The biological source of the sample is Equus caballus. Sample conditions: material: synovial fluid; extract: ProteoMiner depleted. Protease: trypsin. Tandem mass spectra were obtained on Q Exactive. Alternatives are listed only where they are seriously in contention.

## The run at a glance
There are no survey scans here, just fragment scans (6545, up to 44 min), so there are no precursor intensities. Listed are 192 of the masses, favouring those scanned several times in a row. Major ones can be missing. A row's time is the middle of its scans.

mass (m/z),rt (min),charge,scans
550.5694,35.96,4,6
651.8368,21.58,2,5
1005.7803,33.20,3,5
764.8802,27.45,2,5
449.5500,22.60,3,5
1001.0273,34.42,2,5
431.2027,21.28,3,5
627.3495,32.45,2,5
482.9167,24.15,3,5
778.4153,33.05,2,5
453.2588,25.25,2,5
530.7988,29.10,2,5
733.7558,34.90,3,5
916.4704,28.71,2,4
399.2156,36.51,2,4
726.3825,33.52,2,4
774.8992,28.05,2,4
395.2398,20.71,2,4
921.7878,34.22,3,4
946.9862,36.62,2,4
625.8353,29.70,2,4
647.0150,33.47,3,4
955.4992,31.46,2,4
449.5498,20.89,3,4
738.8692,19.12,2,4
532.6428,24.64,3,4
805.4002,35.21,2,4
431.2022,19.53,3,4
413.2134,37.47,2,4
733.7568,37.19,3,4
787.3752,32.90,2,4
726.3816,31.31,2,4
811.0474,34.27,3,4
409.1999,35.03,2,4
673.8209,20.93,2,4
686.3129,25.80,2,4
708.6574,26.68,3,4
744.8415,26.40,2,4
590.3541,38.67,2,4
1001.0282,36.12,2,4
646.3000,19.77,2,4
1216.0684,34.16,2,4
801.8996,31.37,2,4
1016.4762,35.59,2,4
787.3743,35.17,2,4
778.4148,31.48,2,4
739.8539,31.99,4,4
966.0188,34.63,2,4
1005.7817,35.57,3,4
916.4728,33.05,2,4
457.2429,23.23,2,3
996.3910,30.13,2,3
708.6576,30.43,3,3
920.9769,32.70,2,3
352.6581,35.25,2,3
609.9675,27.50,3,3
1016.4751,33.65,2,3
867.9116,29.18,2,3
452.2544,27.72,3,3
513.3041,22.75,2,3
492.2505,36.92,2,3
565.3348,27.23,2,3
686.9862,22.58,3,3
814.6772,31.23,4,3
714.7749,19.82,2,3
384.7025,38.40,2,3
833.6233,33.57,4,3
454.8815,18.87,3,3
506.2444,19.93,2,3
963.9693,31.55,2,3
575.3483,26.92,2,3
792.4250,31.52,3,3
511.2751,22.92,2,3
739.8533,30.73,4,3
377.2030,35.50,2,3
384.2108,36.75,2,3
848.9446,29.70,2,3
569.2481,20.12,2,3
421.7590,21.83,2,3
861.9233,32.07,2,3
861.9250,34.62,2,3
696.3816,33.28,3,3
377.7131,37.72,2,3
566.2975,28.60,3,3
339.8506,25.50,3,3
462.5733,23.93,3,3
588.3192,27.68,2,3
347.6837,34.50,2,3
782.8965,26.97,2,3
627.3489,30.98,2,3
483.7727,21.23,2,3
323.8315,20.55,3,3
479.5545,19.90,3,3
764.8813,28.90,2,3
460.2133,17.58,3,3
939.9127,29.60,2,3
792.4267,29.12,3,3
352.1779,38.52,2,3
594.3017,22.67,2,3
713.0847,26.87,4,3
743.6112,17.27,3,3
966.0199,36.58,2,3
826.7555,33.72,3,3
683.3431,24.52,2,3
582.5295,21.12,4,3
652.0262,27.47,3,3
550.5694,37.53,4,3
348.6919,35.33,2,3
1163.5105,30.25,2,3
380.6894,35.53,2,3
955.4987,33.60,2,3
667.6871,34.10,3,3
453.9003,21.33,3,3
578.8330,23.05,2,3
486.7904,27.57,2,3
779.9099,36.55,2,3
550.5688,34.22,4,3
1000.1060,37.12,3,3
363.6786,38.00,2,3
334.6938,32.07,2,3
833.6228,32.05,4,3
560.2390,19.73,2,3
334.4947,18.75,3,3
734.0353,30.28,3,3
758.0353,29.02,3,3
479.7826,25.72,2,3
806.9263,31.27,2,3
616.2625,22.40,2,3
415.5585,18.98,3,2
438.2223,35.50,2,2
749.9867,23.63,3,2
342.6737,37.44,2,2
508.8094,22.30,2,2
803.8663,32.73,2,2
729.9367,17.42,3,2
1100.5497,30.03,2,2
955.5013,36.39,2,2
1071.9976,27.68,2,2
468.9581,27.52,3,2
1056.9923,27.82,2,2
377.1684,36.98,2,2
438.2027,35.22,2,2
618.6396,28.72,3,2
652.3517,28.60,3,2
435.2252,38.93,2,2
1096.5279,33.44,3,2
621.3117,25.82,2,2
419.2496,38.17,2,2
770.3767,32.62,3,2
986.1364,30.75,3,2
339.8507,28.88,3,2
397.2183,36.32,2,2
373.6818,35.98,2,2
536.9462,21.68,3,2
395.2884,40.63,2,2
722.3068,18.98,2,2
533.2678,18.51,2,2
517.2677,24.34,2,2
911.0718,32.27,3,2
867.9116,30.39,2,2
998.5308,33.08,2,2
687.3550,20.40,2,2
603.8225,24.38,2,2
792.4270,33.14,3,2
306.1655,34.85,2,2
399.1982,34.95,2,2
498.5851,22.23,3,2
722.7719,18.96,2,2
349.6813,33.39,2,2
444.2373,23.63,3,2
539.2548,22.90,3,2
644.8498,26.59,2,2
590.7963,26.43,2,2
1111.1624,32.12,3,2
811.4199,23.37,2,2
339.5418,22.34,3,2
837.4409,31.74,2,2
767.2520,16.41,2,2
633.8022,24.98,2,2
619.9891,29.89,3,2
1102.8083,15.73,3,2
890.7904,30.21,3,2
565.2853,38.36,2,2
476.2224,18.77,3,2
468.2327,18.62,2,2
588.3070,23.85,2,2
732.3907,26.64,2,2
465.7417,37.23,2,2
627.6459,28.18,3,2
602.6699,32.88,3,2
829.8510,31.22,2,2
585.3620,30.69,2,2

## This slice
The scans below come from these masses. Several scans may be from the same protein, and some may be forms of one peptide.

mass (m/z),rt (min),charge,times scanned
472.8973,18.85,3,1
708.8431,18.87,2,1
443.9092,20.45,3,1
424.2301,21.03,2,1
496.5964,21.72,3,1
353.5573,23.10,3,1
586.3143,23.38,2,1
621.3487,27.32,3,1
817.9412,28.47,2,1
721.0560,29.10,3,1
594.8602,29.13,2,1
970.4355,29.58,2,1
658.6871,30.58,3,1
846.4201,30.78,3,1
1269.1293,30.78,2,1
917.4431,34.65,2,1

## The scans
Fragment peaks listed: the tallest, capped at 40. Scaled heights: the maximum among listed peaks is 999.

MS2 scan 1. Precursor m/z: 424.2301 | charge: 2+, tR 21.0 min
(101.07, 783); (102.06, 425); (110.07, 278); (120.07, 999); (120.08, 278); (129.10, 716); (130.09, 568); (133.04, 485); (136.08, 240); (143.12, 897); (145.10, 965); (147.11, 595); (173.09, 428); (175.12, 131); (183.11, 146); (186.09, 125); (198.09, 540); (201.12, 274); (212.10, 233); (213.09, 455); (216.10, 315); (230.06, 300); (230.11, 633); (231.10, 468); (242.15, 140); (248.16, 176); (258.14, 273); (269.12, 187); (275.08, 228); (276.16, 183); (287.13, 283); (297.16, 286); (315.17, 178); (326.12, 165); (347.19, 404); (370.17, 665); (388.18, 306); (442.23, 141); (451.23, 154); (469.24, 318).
Fragment ions: {"120.07": "y1", "145.10": "a2", "101.07": "immonium Q", "370.17": "b4-H2O", "230.11": "y2-H2O", "231.10": "y2-NH3", "173.09": "b2", "102.06": "y1-H2O", "469.24": "b5-H2O", "388.18": "b4", "297.16": "int. NTV-H2O", "287.13": "b3", "269.12": "b3-H2O", "315.17": "int. NTV"}
Interpretation: TANTVIQT
Assignment confidence: fairly high

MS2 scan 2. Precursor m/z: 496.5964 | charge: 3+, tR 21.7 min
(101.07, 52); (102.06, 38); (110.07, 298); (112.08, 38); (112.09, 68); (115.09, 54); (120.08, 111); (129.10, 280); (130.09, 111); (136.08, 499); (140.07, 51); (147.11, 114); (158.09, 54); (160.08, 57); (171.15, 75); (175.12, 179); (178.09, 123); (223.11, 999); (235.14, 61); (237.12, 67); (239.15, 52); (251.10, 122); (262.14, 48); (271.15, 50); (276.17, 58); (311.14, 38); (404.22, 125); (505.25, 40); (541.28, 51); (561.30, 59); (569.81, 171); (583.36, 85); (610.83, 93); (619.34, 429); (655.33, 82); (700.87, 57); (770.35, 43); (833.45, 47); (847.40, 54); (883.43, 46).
Fragment ions: {"223.11": "a2", "136.08": "immonium Y", "619.34": "y10++", "110.07": "immonium H", "175.12": "y1", "569.81": "y9++", "404.22": "y3", "251.10": "b2", "610.83": "y10-NH3++", "655.33": "y5", "112.09": "immonium R-NH3", "561.30": "y9-NH3++", "276.17": "y2", "700.87": "y11++", "158.09": "y1-NH3", "101.07": "immonium Q", "541.28": "y4", "271.15": "y4++", "262.14": "y4-H2O++", "833.45": "b7", "883.43": "y7", "770.35": "y6"}
Interpretation: SYVVRLDNHQTR
Assignment confidence: high

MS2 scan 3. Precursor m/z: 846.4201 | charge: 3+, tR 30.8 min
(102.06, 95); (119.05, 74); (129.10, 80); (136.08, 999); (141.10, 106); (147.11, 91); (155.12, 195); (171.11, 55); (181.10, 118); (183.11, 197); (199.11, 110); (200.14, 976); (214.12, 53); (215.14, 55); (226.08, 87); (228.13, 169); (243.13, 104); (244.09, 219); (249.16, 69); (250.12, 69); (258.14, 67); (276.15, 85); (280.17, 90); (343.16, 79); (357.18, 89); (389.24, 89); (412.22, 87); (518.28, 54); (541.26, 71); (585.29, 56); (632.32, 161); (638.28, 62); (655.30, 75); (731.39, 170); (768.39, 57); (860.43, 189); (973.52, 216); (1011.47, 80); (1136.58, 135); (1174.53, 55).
Fragment ions: {"136.08": "immonium Y", "200.14": "a2", "244.09": "int. NE", "973.52": "y8", "860.43": "y7", "731.39": "y6", "228.13": "b2", "632.32": "y5", "1136.58": "y9", "181.10": "int. PT-H2O", "199.11": "int. PT", "243.13": "int. LE", "102.06": "immonium E", "147.11": "y1", "389.24": "y3", "357.18": "int. ENL", "226.08": "int. NE-H2O", "412.22": "int. PTVN", "276.15": "y2", "129.10": "y1-H2O", "343.16": "int. VNE", "655.30": "int. PTVNEN", "541.26": "int. PTVNE", "258.14": "y2-H2O", "768.39": "b7", "215.14": "int. LE-CO", "171.11": "int. PT-CO", "518.28": "y4", "214.12": "int. VN"}
Interpretation: NIPTVNENLENYYLEVNELEK
Assignment confidence: high

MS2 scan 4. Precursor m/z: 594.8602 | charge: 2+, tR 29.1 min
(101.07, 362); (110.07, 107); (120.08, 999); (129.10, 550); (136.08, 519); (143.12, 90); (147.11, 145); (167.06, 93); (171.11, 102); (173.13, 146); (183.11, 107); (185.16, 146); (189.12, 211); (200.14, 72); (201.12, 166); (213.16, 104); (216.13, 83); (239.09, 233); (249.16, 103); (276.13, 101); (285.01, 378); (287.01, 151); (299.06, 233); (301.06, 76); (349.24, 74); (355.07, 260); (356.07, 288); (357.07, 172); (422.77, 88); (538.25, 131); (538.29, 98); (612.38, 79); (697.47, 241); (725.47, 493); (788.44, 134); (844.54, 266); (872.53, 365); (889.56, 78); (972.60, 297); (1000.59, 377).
Fragment ions: {"120.08": "immonium F", "725.47": "b7", "1000.59": "b9", "872.53": "b8", "101.07": "immonium Q", "972.60": "a9", "844.54": "a8", "697.47": "a7", "189.12": "y2", "185.16": "a2", "213.16": "b2", "171.11": "y2-H2O", "612.38": "b6"}
Interpretation: LVVRGSLFQVA
Assignment confidence: high

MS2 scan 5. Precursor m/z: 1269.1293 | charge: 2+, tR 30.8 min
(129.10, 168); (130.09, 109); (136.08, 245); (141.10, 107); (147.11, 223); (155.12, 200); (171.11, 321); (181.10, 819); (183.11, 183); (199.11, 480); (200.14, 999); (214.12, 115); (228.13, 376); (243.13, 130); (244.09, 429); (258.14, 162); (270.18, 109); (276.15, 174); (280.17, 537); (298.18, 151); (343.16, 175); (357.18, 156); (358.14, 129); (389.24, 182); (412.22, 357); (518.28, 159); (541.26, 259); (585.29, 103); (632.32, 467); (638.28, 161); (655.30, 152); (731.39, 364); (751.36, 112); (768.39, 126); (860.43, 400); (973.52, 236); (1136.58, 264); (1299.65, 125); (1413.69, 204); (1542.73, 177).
The same neutral mass as scan 3, in a different charge state and at about the same time. Shared peaks include that scan's y2, y3, y4, y5, y6, y7, y8 and y9.
Fragment ions: {"200.14": "a2", "181.10": "int. PT-H2O", "280.17": "int. PTV-H2O", "199.11": "int. PT", "632.32": "y5", "244.09": "int. NE", "860.43": "y7", "228.13": "b2", "731.39": "y6", "412.22": "int. PTVN", "171.11": "int. PT-CO", "1136.58": "y9", "541.26": "int. PTVNE", "136.08": "immonium Y", "973.52": "y8", "147.11": "y1", "1413.69": "y11", "389.24": "y3", "1542.73": "y12", "343.16": "int. VNE", "276.15": "y2", "129.10": "y1-H2O", "258.14": "y2-H2O", "518.28": "y4", "357.18": "int. ENL", "655.30": "int. PTVNEN", "298.18": "int. PTV", "243.13": "int. LE", "358.14": "int. NEN", "768.39": "b7", "1299.65": "y10", "214.12": "int. VN", "751.36": "b7-NH3", "130.09": "y1-NH3"}
Interpretation: NIPTVNENLENYYLEVNELEK
Assignment confidence: high

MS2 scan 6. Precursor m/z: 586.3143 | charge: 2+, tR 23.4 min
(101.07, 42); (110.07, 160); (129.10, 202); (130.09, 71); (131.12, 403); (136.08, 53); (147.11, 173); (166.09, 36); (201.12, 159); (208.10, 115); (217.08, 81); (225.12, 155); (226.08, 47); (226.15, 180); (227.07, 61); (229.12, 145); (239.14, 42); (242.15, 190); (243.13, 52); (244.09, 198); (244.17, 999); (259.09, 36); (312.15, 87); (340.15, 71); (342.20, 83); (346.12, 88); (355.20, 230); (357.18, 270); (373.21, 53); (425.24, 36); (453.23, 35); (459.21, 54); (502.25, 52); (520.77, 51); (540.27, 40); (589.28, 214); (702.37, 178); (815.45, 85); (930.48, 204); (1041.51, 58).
Fragment ions: {"244.17": "y2", "357.18": "b3", "355.20": "y3-H2O", "589.28": "y5", "930.48": "y8", "129.10": "y1-H2O", "244.09": "int. QD", "242.15": "b2", "226.15": "y2-H2O", "702.37": "y6", "147.11": "y1", "201.12": "int. LS", "225.12": "b2-NH3", "229.12": "int. DI", "346.12": "int. SEE", "815.45": "y7", "342.20": "int. DIL", "217.08": "int. SE", "130.09": "y1-NH3", "340.15": "b3-NH3", "1041.51": "y9-NH3", "459.21": "int. LSEE", "373.21": "y3", "502.25": "y4", "520.77": "y9-H2O++", "101.07": "immonium Q", "259.09": "int. EE", "453.23": "b4-NH3"}
Interpretation: IQDILSEEPK
Assignment confidence: high

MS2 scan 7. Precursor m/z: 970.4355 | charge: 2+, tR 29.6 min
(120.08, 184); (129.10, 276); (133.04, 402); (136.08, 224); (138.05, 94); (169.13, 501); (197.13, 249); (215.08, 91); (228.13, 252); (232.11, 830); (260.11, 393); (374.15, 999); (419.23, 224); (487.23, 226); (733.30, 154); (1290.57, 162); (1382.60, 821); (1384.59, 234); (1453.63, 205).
Fragment ions: {"374.15": "b3", "232.11": "a2", "1382.60": "y12", "169.13": "int. PV-CO", "133.04": "a1", "260.11": "b2", "228.13": "int. NL", "197.13": "int. PV", "487.23": "b4", "419.23": "y4", "1453.63": "y13", "120.08": "immonium F", "1290.57": "b11", "733.30": "int. PGFRC[Carbamidomethyl]D"}
Interpretation: C[Carbamidomethyl]VNLAPGFRC[Carbamidomethyl]DAC[Carbamidomethyl]PVGF
Assignment confidence: fairly high

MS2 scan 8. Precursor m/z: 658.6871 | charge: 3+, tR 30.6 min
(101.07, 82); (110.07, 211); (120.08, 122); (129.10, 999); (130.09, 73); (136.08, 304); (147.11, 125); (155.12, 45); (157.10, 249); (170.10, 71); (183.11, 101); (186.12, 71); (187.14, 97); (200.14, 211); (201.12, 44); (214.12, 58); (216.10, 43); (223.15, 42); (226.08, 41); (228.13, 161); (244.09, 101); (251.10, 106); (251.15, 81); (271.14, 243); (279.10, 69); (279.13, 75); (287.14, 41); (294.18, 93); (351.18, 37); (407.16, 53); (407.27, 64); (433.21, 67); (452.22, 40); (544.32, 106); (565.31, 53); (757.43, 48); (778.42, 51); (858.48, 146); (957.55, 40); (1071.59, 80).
Fragment ions: {"129.10": "a2", "136.08": "immonium Y", "157.10": "b2", "271.14": "b3", "110.07": "immonium H", "200.14": "int. NL-CO", "228.13": "int. NL", "858.48": "y7", "147.11": "y1", "120.08": "immonium F", "251.10": "int. DY-CO", "544.32": "y4", "183.11": "int. VT-H2O", "244.09": "int. QD", "294.18": "y2", "101.07": "immonium Q", "251.15": "int. HL", "1071.59": "y9", "130.09": "y1-NH3", "186.12": "int. VN-CO", "279.10": "int. DY", "407.27": "y3", "214.12": "int. VN", "407.16": "int. QDY", "757.43": "y6", "201.12": "int. VT", "216.10": "int. TN", "223.15": "int. HL-CO", "957.55": "y8", "452.22": "int. TNVH", "351.18": "int. NVH"}
Interpretation: GVNLQDYLNVTNVHLFK
Assignment confidence: high

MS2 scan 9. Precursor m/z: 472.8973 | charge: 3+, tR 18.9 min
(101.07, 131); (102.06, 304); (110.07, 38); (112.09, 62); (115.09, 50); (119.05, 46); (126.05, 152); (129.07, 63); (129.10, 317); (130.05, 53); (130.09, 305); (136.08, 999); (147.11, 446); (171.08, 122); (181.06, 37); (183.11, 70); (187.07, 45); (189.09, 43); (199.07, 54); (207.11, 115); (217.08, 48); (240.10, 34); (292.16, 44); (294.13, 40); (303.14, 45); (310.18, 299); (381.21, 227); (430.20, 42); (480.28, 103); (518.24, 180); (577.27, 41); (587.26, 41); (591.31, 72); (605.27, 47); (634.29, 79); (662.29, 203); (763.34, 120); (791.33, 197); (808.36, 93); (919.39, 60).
Fragment ions: {"136.08": "immonium Y", "147.11": "y1", "129.10": "y1-H2O", "130.09": "y1-NH3", "102.06": "a1", "310.18": "y2", "381.21": "y3", "662.29": "b6-H2O", "791.33": "b7-H2O", "518.24": "b4-H2O", "101.07": "immonium Q", "480.28": "y4", "591.31": "y5-NH3", "112.09": "immonium R-NH3", "919.39": "b8-H2O", "199.07": "b2-H2O", "217.08": "b2", "605.27": "b5-H2O", "187.07": "int. GE", "292.16": "y2-H2O", "189.09": "a2", "430.20": "int. RSGE"}
Interpretation: ESYRSGEQVAYK
Assignment confidence: fairly high

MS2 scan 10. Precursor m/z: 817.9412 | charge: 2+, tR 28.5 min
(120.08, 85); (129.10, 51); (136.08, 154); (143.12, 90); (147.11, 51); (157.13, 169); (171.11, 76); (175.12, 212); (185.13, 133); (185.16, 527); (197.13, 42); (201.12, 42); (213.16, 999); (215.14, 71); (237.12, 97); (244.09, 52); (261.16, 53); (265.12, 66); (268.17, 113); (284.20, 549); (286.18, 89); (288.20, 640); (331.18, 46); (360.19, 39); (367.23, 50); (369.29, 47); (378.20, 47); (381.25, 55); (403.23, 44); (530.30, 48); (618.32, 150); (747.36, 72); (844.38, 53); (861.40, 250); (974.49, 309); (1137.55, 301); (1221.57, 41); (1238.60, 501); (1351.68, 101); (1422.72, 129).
Fragment ions: {"213.16": "b2", "288.20": "y2", "284.20": "b3", "185.16": "a2", "1238.60": "y10", "974.49": "y8", "1137.55": "y9", "861.40": "y7", "175.12": "y1", "157.13": "int. LA-CO", "136.08": "immonium Y", "618.32": "y5", "185.13": "int. LA", "1422.72": "y12", "268.17": "int. AIT-H2O", "1351.68": "y11", "237.12": "int. TY-CO", "286.18": "int. AIT", "747.36": "y6", "215.14": "int. IT", "265.12": "int. TY", "844.38": "y7-NH3", "244.09": "int. NE", "378.20": "int. ITY", "403.23": "y3", "197.13": "int. IT-H2O", "1221.57": "y10-NH3", "360.19": "int. ITY-H2O"}
Interpretation: VLAITYLNESQDLR
Assignment confidence: high

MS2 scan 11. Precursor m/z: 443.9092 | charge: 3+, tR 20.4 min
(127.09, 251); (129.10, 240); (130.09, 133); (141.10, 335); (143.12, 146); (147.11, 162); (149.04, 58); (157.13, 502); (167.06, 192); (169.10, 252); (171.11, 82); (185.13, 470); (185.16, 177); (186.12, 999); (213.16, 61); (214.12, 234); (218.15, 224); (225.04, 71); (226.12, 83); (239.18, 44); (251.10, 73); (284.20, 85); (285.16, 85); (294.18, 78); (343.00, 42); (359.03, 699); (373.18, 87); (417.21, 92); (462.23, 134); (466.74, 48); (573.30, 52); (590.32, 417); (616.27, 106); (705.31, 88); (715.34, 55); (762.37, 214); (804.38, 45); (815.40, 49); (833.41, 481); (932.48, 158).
Fragment ions: {"186.12": "a2", "157.13": "int. AL-CO", "833.41": "y8", "185.13": "int. AL", "590.32": "y5", "129.10": "y1-H2O", "214.12": "b2", "218.15": "y2", "762.37": "y7", "185.16": "int. LV-CO", "147.11": "y1", "932.48": "y9", "143.12": "int. VA-CO", "130.09": "y1-NH3", "417.21": "y8++", "373.18": "int. DTR", "285.16": "b3", "284.20": "int. VAL", "171.11": "int. VA", "213.16": "int. LV", "573.30": "y5-NH3", "815.40": "y8-H2O", "466.74": "y9++"}
Interpretation: NVALVAGDTRDAK
Assignment confidence: high

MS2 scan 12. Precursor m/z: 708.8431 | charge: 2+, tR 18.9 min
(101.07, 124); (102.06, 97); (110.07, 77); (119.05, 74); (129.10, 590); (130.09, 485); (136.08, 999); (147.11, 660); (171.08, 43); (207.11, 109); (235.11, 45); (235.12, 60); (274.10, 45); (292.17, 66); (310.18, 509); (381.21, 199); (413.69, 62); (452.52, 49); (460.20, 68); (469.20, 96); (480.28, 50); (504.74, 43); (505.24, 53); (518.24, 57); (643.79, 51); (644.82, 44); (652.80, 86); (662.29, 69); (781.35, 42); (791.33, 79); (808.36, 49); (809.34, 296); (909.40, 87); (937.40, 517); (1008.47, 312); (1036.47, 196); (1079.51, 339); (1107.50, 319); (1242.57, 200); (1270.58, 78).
Same neutral mass as scan 9, in a different charge state and at about the same time. Recurring here: that scan's y1, y2, y3 and y4.
Fragment ions: {"136.08": "immonium Y", "147.11": "y1", "129.10": "y1-H2O", "937.40": "b8", "310.18": "y2", "130.09": "y1-NH3", "1079.51": "a10", "1107.50": "b10", "1008.47": "a9", "809.34": "b7", "1242.57": "a11", "381.21": "y3", "1036.47": "b9", "101.07": "immonium Q", "207.11": "int. AY-CO", "102.06": "a1", "469.20": "b8++", "909.40": "a8", "791.33": "b7-H2O", "1270.58": "b11", "662.29": "b6-H2O", "460.20": "b8-H2O++", "292.17": "y2-H2O", "518.24": "b4-H2O", "480.28": "y4", "274.10": "int. SGE", "235.11": "int. AY", "781.35": "a7"}
Interpretation: ESYRSGEQVAYK
Assignment confidence: fairly high

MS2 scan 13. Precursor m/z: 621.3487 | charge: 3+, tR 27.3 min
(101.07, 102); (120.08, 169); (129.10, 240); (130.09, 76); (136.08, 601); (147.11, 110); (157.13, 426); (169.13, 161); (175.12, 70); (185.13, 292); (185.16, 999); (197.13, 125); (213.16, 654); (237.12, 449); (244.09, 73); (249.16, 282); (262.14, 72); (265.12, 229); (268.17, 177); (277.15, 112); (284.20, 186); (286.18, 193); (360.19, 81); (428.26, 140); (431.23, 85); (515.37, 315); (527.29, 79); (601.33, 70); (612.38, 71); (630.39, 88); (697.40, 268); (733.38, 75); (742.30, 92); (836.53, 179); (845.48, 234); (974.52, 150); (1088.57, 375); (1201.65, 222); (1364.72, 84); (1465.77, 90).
Relative to scan 10, the neutral mass is about 227.16 Da heavier. The peaks in common include that scan's b2 and b3. Moved by the same mass: that scan's y2 to 515.37 (y4 here), y3 to 630.39 (y5 here), y5 to 845.48 (y7 here), y6 to 974.52 (y8 here), y7 to 1088.57 (y9 here).
Fragment ions: {"185.16": "a2", "213.16": "b2", "136.08": "immonium Y", "237.12": "int. TY-CO", "157.13": "int. LA-CO", "1088.57": "y9", "515.37": "y4", "185.13": "int. LA", "249.16": "int. YL-CO", "129.10": "y1-H2O", "845.48": "y7", "265.12": "int. TY", "1201.65": "y10", "286.18": "int. AIT", "284.20": "b3", "268.17": "int. AIT-H2O", "974.52": "y8", "277.15": "int. YL", "147.11": "y1", "101.07": "immonium Q", "1465.77": "y12", "630.39": "y5", "1364.72": "y11", "130.09": "y1-NH3", "733.38": "y12++", "244.09": "int. NE", "612.38": "y5-H2O", "601.33": "y10++"}
Interpretation: VLAITYLNESQDLRVK
Assignment confidence: high

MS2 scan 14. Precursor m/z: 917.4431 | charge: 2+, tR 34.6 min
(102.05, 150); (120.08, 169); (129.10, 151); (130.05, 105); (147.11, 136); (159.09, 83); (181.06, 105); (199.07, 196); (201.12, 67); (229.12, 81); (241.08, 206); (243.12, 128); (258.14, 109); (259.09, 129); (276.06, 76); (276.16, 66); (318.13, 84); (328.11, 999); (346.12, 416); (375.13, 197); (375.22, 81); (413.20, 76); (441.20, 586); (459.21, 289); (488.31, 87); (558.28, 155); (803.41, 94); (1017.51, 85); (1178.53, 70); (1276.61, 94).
Fragment ions: {"328.11": "b3-H2O", "441.20": "b4-H2O", "346.12": "b3", "459.21": "b4", "241.08": "b2-H2O", "375.13": "int. VC[Carbamidomethyl]D", "558.28": "b5", "129.10": "y1-H2O", "102.05": "a1", "147.11": "y1", "259.09": "b2", "258.14": "y2-H2O", "130.05": "b1", "803.41": "y7", "1276.61": "y11", "488.31": "y4", "1017.51": "y9", "318.13": "a3", "229.12": "int. DL", "375.22": "y3", "276.06": "int. C[Carbamidomethyl]D", "201.12": "int. SL", "276.16": "y2"}
Interpretation: [Acetyl]-SESLVVC[Carbamidomethyl]DVAEDLVEK
Assignment confidence: high

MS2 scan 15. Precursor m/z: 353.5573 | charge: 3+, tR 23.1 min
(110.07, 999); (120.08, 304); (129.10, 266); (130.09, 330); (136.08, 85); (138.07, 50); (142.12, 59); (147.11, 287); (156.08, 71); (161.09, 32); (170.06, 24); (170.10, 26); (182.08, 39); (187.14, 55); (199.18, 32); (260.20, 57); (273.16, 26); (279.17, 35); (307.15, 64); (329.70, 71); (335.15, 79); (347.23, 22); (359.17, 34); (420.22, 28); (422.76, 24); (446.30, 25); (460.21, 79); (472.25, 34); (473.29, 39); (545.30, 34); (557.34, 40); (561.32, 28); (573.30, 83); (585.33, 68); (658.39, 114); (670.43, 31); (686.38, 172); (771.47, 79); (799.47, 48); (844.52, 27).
Fragment ions: {"130.09": "y1-NH3", "147.11": "y1", "129.10": "y1-H2O", "686.38": "b6", "658.39": "a6", "573.30": "b5", "460.21": "int. TSDR", "771.47": "a7", "260.20": "y2", "187.14": "y3++", "799.47": "b7", "473.29": "y8++", "472.25": "int. SDRL", "545.30": "a5", "359.17": "int. SDR", "844.52": "y7", "422.76": "y7++"}
Interpretation: ITSDRLLIK
Assignment confidence: high

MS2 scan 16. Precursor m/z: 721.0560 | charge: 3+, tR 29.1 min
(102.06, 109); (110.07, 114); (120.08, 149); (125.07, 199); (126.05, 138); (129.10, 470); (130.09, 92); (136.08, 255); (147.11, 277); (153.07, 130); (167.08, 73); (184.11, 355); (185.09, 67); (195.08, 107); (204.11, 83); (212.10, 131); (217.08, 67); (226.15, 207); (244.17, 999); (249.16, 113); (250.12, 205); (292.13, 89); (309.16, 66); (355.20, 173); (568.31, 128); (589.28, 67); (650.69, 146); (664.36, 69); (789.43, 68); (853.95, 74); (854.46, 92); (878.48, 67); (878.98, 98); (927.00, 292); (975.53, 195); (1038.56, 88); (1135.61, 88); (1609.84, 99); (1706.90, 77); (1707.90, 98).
Against scan 6, the neutral mass is about 989.53 Da heavier. Shared peaks include scan 6's y1, y2 and y5.
Fragment ions: {"244.17": "y2", "129.10": "y1-H2O", "184.11": "a2", "927.00": "y16++", "147.11": "y1", "226.15": "y2-H2O", "975.53": "y17++", "355.20": "y3-H2O", "650.69": "y17+++", "212.10": "b2", "102.06": "immonium E", "195.08": "b2-NH3", "878.98": "y15++ M+1", "130.09": "y1-NH3", "292.13": "b3-NH3", "167.08": "int. PS-H2O", "664.36": "y11++", "185.09": "int. PS", "589.28": "y5", "878.48": "y15++", "217.08": "int. SE", "309.16": "b3"}
Interpretation: NPPPSEVLRIQDILSEEPK
Assignment confidence: fairly high

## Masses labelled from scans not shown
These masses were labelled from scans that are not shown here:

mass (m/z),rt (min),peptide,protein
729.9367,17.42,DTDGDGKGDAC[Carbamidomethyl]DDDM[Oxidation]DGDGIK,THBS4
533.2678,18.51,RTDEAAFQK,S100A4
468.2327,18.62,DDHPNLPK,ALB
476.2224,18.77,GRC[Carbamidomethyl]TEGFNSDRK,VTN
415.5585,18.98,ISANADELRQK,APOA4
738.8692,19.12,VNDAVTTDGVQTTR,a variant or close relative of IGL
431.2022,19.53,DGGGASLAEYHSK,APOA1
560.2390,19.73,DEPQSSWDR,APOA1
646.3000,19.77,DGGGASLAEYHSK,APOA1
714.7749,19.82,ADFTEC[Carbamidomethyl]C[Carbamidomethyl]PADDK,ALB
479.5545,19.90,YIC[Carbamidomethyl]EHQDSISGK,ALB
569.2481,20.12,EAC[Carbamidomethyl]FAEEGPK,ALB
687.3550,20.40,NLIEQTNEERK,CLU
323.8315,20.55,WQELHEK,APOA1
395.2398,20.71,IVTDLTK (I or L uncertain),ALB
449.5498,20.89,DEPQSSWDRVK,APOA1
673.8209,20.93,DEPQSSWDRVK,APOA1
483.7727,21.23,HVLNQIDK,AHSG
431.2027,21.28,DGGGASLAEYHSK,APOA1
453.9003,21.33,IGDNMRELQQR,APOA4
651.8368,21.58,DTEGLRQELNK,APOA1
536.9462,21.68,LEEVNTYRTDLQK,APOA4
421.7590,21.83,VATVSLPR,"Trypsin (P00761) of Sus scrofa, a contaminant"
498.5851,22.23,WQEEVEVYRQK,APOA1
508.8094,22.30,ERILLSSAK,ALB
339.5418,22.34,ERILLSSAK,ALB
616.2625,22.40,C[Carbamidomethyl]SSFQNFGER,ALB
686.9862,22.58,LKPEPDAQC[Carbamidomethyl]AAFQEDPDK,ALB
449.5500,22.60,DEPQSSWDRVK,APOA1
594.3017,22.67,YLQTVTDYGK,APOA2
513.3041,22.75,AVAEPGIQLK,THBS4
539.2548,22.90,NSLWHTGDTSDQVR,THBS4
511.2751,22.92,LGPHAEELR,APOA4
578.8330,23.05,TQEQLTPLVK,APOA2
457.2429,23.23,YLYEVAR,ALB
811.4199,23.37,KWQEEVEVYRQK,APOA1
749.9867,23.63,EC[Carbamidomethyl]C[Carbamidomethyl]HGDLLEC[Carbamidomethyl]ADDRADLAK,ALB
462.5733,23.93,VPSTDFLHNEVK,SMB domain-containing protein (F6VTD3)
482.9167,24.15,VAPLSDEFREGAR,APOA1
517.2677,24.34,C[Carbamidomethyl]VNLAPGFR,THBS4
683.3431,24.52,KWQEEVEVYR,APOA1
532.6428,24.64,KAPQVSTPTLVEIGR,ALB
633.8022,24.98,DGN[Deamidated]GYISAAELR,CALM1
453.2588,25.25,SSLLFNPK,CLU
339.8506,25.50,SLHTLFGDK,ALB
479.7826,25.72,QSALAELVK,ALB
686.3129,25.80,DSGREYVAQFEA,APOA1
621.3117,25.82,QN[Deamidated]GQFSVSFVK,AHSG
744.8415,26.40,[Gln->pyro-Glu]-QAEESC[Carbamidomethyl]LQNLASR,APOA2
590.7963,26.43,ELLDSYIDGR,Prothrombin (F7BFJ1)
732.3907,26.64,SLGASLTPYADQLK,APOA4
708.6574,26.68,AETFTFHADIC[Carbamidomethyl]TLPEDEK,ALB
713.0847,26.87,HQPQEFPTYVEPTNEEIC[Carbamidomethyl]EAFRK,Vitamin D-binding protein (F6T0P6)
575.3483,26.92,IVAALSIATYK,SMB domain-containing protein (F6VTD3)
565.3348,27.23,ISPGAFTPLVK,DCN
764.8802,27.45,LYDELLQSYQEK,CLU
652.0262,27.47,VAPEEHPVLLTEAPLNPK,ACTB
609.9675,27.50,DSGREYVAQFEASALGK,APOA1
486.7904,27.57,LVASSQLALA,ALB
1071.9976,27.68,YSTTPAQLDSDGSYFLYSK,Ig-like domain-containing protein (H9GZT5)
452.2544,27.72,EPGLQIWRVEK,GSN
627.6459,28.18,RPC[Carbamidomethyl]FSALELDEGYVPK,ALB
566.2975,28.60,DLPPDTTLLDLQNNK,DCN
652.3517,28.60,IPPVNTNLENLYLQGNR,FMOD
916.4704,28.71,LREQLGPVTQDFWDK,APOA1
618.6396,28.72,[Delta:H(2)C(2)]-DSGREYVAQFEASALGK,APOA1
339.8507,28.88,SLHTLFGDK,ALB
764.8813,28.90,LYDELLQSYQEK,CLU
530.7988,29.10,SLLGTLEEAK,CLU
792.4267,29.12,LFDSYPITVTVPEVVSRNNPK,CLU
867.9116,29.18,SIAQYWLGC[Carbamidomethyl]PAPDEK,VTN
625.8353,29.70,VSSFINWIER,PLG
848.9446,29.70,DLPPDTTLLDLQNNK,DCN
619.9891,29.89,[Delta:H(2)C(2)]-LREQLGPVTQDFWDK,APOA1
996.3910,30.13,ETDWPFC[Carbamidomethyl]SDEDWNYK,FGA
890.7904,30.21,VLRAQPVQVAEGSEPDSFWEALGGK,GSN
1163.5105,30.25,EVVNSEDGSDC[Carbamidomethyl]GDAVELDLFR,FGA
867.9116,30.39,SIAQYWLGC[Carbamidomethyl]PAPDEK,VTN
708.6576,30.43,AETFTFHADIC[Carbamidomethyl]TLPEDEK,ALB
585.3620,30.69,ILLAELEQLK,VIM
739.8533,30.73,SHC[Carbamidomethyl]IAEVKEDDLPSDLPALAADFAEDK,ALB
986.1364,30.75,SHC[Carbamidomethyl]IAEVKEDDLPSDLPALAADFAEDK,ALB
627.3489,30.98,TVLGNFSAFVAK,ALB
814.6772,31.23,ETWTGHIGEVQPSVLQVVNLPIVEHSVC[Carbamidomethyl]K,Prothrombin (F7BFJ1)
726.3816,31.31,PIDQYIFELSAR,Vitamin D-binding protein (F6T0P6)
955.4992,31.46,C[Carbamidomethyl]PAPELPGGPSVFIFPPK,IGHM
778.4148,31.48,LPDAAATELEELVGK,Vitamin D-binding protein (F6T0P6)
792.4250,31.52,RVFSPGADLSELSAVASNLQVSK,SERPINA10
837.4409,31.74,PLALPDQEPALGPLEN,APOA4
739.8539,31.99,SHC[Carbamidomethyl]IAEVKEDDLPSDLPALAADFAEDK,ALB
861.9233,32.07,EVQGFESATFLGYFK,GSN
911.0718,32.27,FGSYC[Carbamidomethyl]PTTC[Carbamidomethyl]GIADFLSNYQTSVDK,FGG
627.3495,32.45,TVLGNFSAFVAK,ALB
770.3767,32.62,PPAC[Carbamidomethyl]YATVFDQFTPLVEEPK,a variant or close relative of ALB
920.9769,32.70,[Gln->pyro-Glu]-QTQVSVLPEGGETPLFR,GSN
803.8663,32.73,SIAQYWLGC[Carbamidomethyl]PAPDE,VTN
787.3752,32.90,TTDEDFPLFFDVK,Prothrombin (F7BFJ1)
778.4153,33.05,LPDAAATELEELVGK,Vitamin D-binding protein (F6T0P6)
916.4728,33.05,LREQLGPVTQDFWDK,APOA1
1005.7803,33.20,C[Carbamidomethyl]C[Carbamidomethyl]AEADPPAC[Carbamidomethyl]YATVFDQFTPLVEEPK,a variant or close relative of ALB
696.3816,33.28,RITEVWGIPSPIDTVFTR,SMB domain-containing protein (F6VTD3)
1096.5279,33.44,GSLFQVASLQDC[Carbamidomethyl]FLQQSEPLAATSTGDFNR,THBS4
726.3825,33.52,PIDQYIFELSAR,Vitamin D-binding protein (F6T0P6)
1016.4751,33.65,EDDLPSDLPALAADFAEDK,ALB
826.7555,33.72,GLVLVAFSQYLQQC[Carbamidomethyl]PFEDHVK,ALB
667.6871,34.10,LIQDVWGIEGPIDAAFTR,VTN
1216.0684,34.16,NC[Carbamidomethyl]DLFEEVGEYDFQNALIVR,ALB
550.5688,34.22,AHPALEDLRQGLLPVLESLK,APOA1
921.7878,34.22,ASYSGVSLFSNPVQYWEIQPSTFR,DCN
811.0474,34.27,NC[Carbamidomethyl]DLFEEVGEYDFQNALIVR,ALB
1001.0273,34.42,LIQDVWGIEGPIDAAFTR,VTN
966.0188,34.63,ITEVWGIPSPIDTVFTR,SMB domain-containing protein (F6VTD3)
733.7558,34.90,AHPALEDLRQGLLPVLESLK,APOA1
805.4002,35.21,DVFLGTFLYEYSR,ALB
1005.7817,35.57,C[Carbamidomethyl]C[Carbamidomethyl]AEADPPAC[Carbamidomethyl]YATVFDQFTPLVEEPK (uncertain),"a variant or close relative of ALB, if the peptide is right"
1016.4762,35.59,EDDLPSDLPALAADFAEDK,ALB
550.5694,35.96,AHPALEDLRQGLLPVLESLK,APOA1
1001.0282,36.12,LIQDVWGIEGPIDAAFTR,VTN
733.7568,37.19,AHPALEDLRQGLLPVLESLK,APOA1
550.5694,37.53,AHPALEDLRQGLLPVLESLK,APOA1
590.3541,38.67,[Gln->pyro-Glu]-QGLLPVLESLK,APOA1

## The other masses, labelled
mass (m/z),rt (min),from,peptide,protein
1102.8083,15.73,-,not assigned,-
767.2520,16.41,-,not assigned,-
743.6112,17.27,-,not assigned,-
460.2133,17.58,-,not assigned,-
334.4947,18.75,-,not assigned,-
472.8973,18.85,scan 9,ESYRSGEQVAYK,CFH
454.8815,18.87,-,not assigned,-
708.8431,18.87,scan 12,ESYRSGEQVAYK,CFH
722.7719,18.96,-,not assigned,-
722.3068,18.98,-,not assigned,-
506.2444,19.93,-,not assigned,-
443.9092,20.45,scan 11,NVALVAGDTRDAK,ECM1
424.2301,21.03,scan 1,TANTVIQT,ITIH2
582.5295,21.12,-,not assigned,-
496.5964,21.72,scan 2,SYVVRLDNHQTR,C4a anaphylatoxin (A0A9L0R7H5)
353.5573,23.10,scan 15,ITSDRLLIK,a variant or close relative of DPYSL2
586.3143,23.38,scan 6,IQDILSEEPK,PON1
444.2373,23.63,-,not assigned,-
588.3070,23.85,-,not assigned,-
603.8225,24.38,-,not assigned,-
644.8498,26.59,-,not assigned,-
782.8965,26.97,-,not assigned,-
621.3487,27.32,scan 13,VLAITYLNESQDLRVK,hrg
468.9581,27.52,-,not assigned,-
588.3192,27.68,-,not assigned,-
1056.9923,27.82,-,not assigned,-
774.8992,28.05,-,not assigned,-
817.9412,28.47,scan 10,VLAITYLNESQDLR,hrg
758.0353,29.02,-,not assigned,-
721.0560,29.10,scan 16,NPPPSEVLRIQDILSEEPK,PON1
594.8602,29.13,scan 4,LVVRGSLFQVA,THBS4
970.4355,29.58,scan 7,C[Carbamidomethyl]VNLAPGFRC[Carbamidomethyl]DAC[Carbamidomethyl]PVGF,THBS4
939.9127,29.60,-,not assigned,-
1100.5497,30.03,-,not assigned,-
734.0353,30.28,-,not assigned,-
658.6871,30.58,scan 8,GVNLQDYLNVTNVHLFK,F13A1
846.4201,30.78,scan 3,NIPTVNENLENYYLEVNELEK,LUM
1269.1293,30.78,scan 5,NIPTVNENLENYYLEVNELEK,LUM
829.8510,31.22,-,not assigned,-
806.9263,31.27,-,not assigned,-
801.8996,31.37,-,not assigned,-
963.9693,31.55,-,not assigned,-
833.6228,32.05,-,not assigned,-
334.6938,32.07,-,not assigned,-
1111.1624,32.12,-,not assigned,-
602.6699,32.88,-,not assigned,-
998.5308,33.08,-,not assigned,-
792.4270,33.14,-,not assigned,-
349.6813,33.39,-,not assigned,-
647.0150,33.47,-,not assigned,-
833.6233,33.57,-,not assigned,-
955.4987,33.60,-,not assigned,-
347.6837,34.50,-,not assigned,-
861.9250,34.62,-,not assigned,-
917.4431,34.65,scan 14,[Acetyl]-SESLVVC[Carbamidomethyl]DVAEDLVEK,a variant or close relative of GMFG
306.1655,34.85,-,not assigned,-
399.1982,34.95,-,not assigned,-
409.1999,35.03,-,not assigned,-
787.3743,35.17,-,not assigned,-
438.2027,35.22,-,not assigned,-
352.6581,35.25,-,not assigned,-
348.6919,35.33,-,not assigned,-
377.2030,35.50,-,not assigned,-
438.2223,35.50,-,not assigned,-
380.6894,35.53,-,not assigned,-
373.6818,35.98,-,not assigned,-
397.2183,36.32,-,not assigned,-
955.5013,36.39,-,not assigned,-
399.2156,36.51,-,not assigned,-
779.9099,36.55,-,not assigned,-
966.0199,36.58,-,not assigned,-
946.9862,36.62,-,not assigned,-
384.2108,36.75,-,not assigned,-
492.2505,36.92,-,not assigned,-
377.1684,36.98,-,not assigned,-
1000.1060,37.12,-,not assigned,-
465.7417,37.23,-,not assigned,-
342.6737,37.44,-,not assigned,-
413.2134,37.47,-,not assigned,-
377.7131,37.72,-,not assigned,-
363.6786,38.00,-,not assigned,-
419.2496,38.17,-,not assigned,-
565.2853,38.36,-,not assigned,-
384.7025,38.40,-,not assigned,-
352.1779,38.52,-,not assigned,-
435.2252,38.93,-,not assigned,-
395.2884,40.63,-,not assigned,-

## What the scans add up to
- Scans 4 and 7: 2 peptides of Thrombospondin-4 (THBS4, F7E0P3). These scans cover residues 188-198 and 341-357 of its 961 residues.
- Scans 6 and 16: 2 peptides of Paraoxonase (PON1, A0A9L0T0M3). These scans cover residues 298-316 of its 355 residues.
- Scans 10 and 13: 2 peptides of Histidine-rich glycoprotein (hrg, A0A915VF08). These scans cover residues 110-125 of its 509 residues.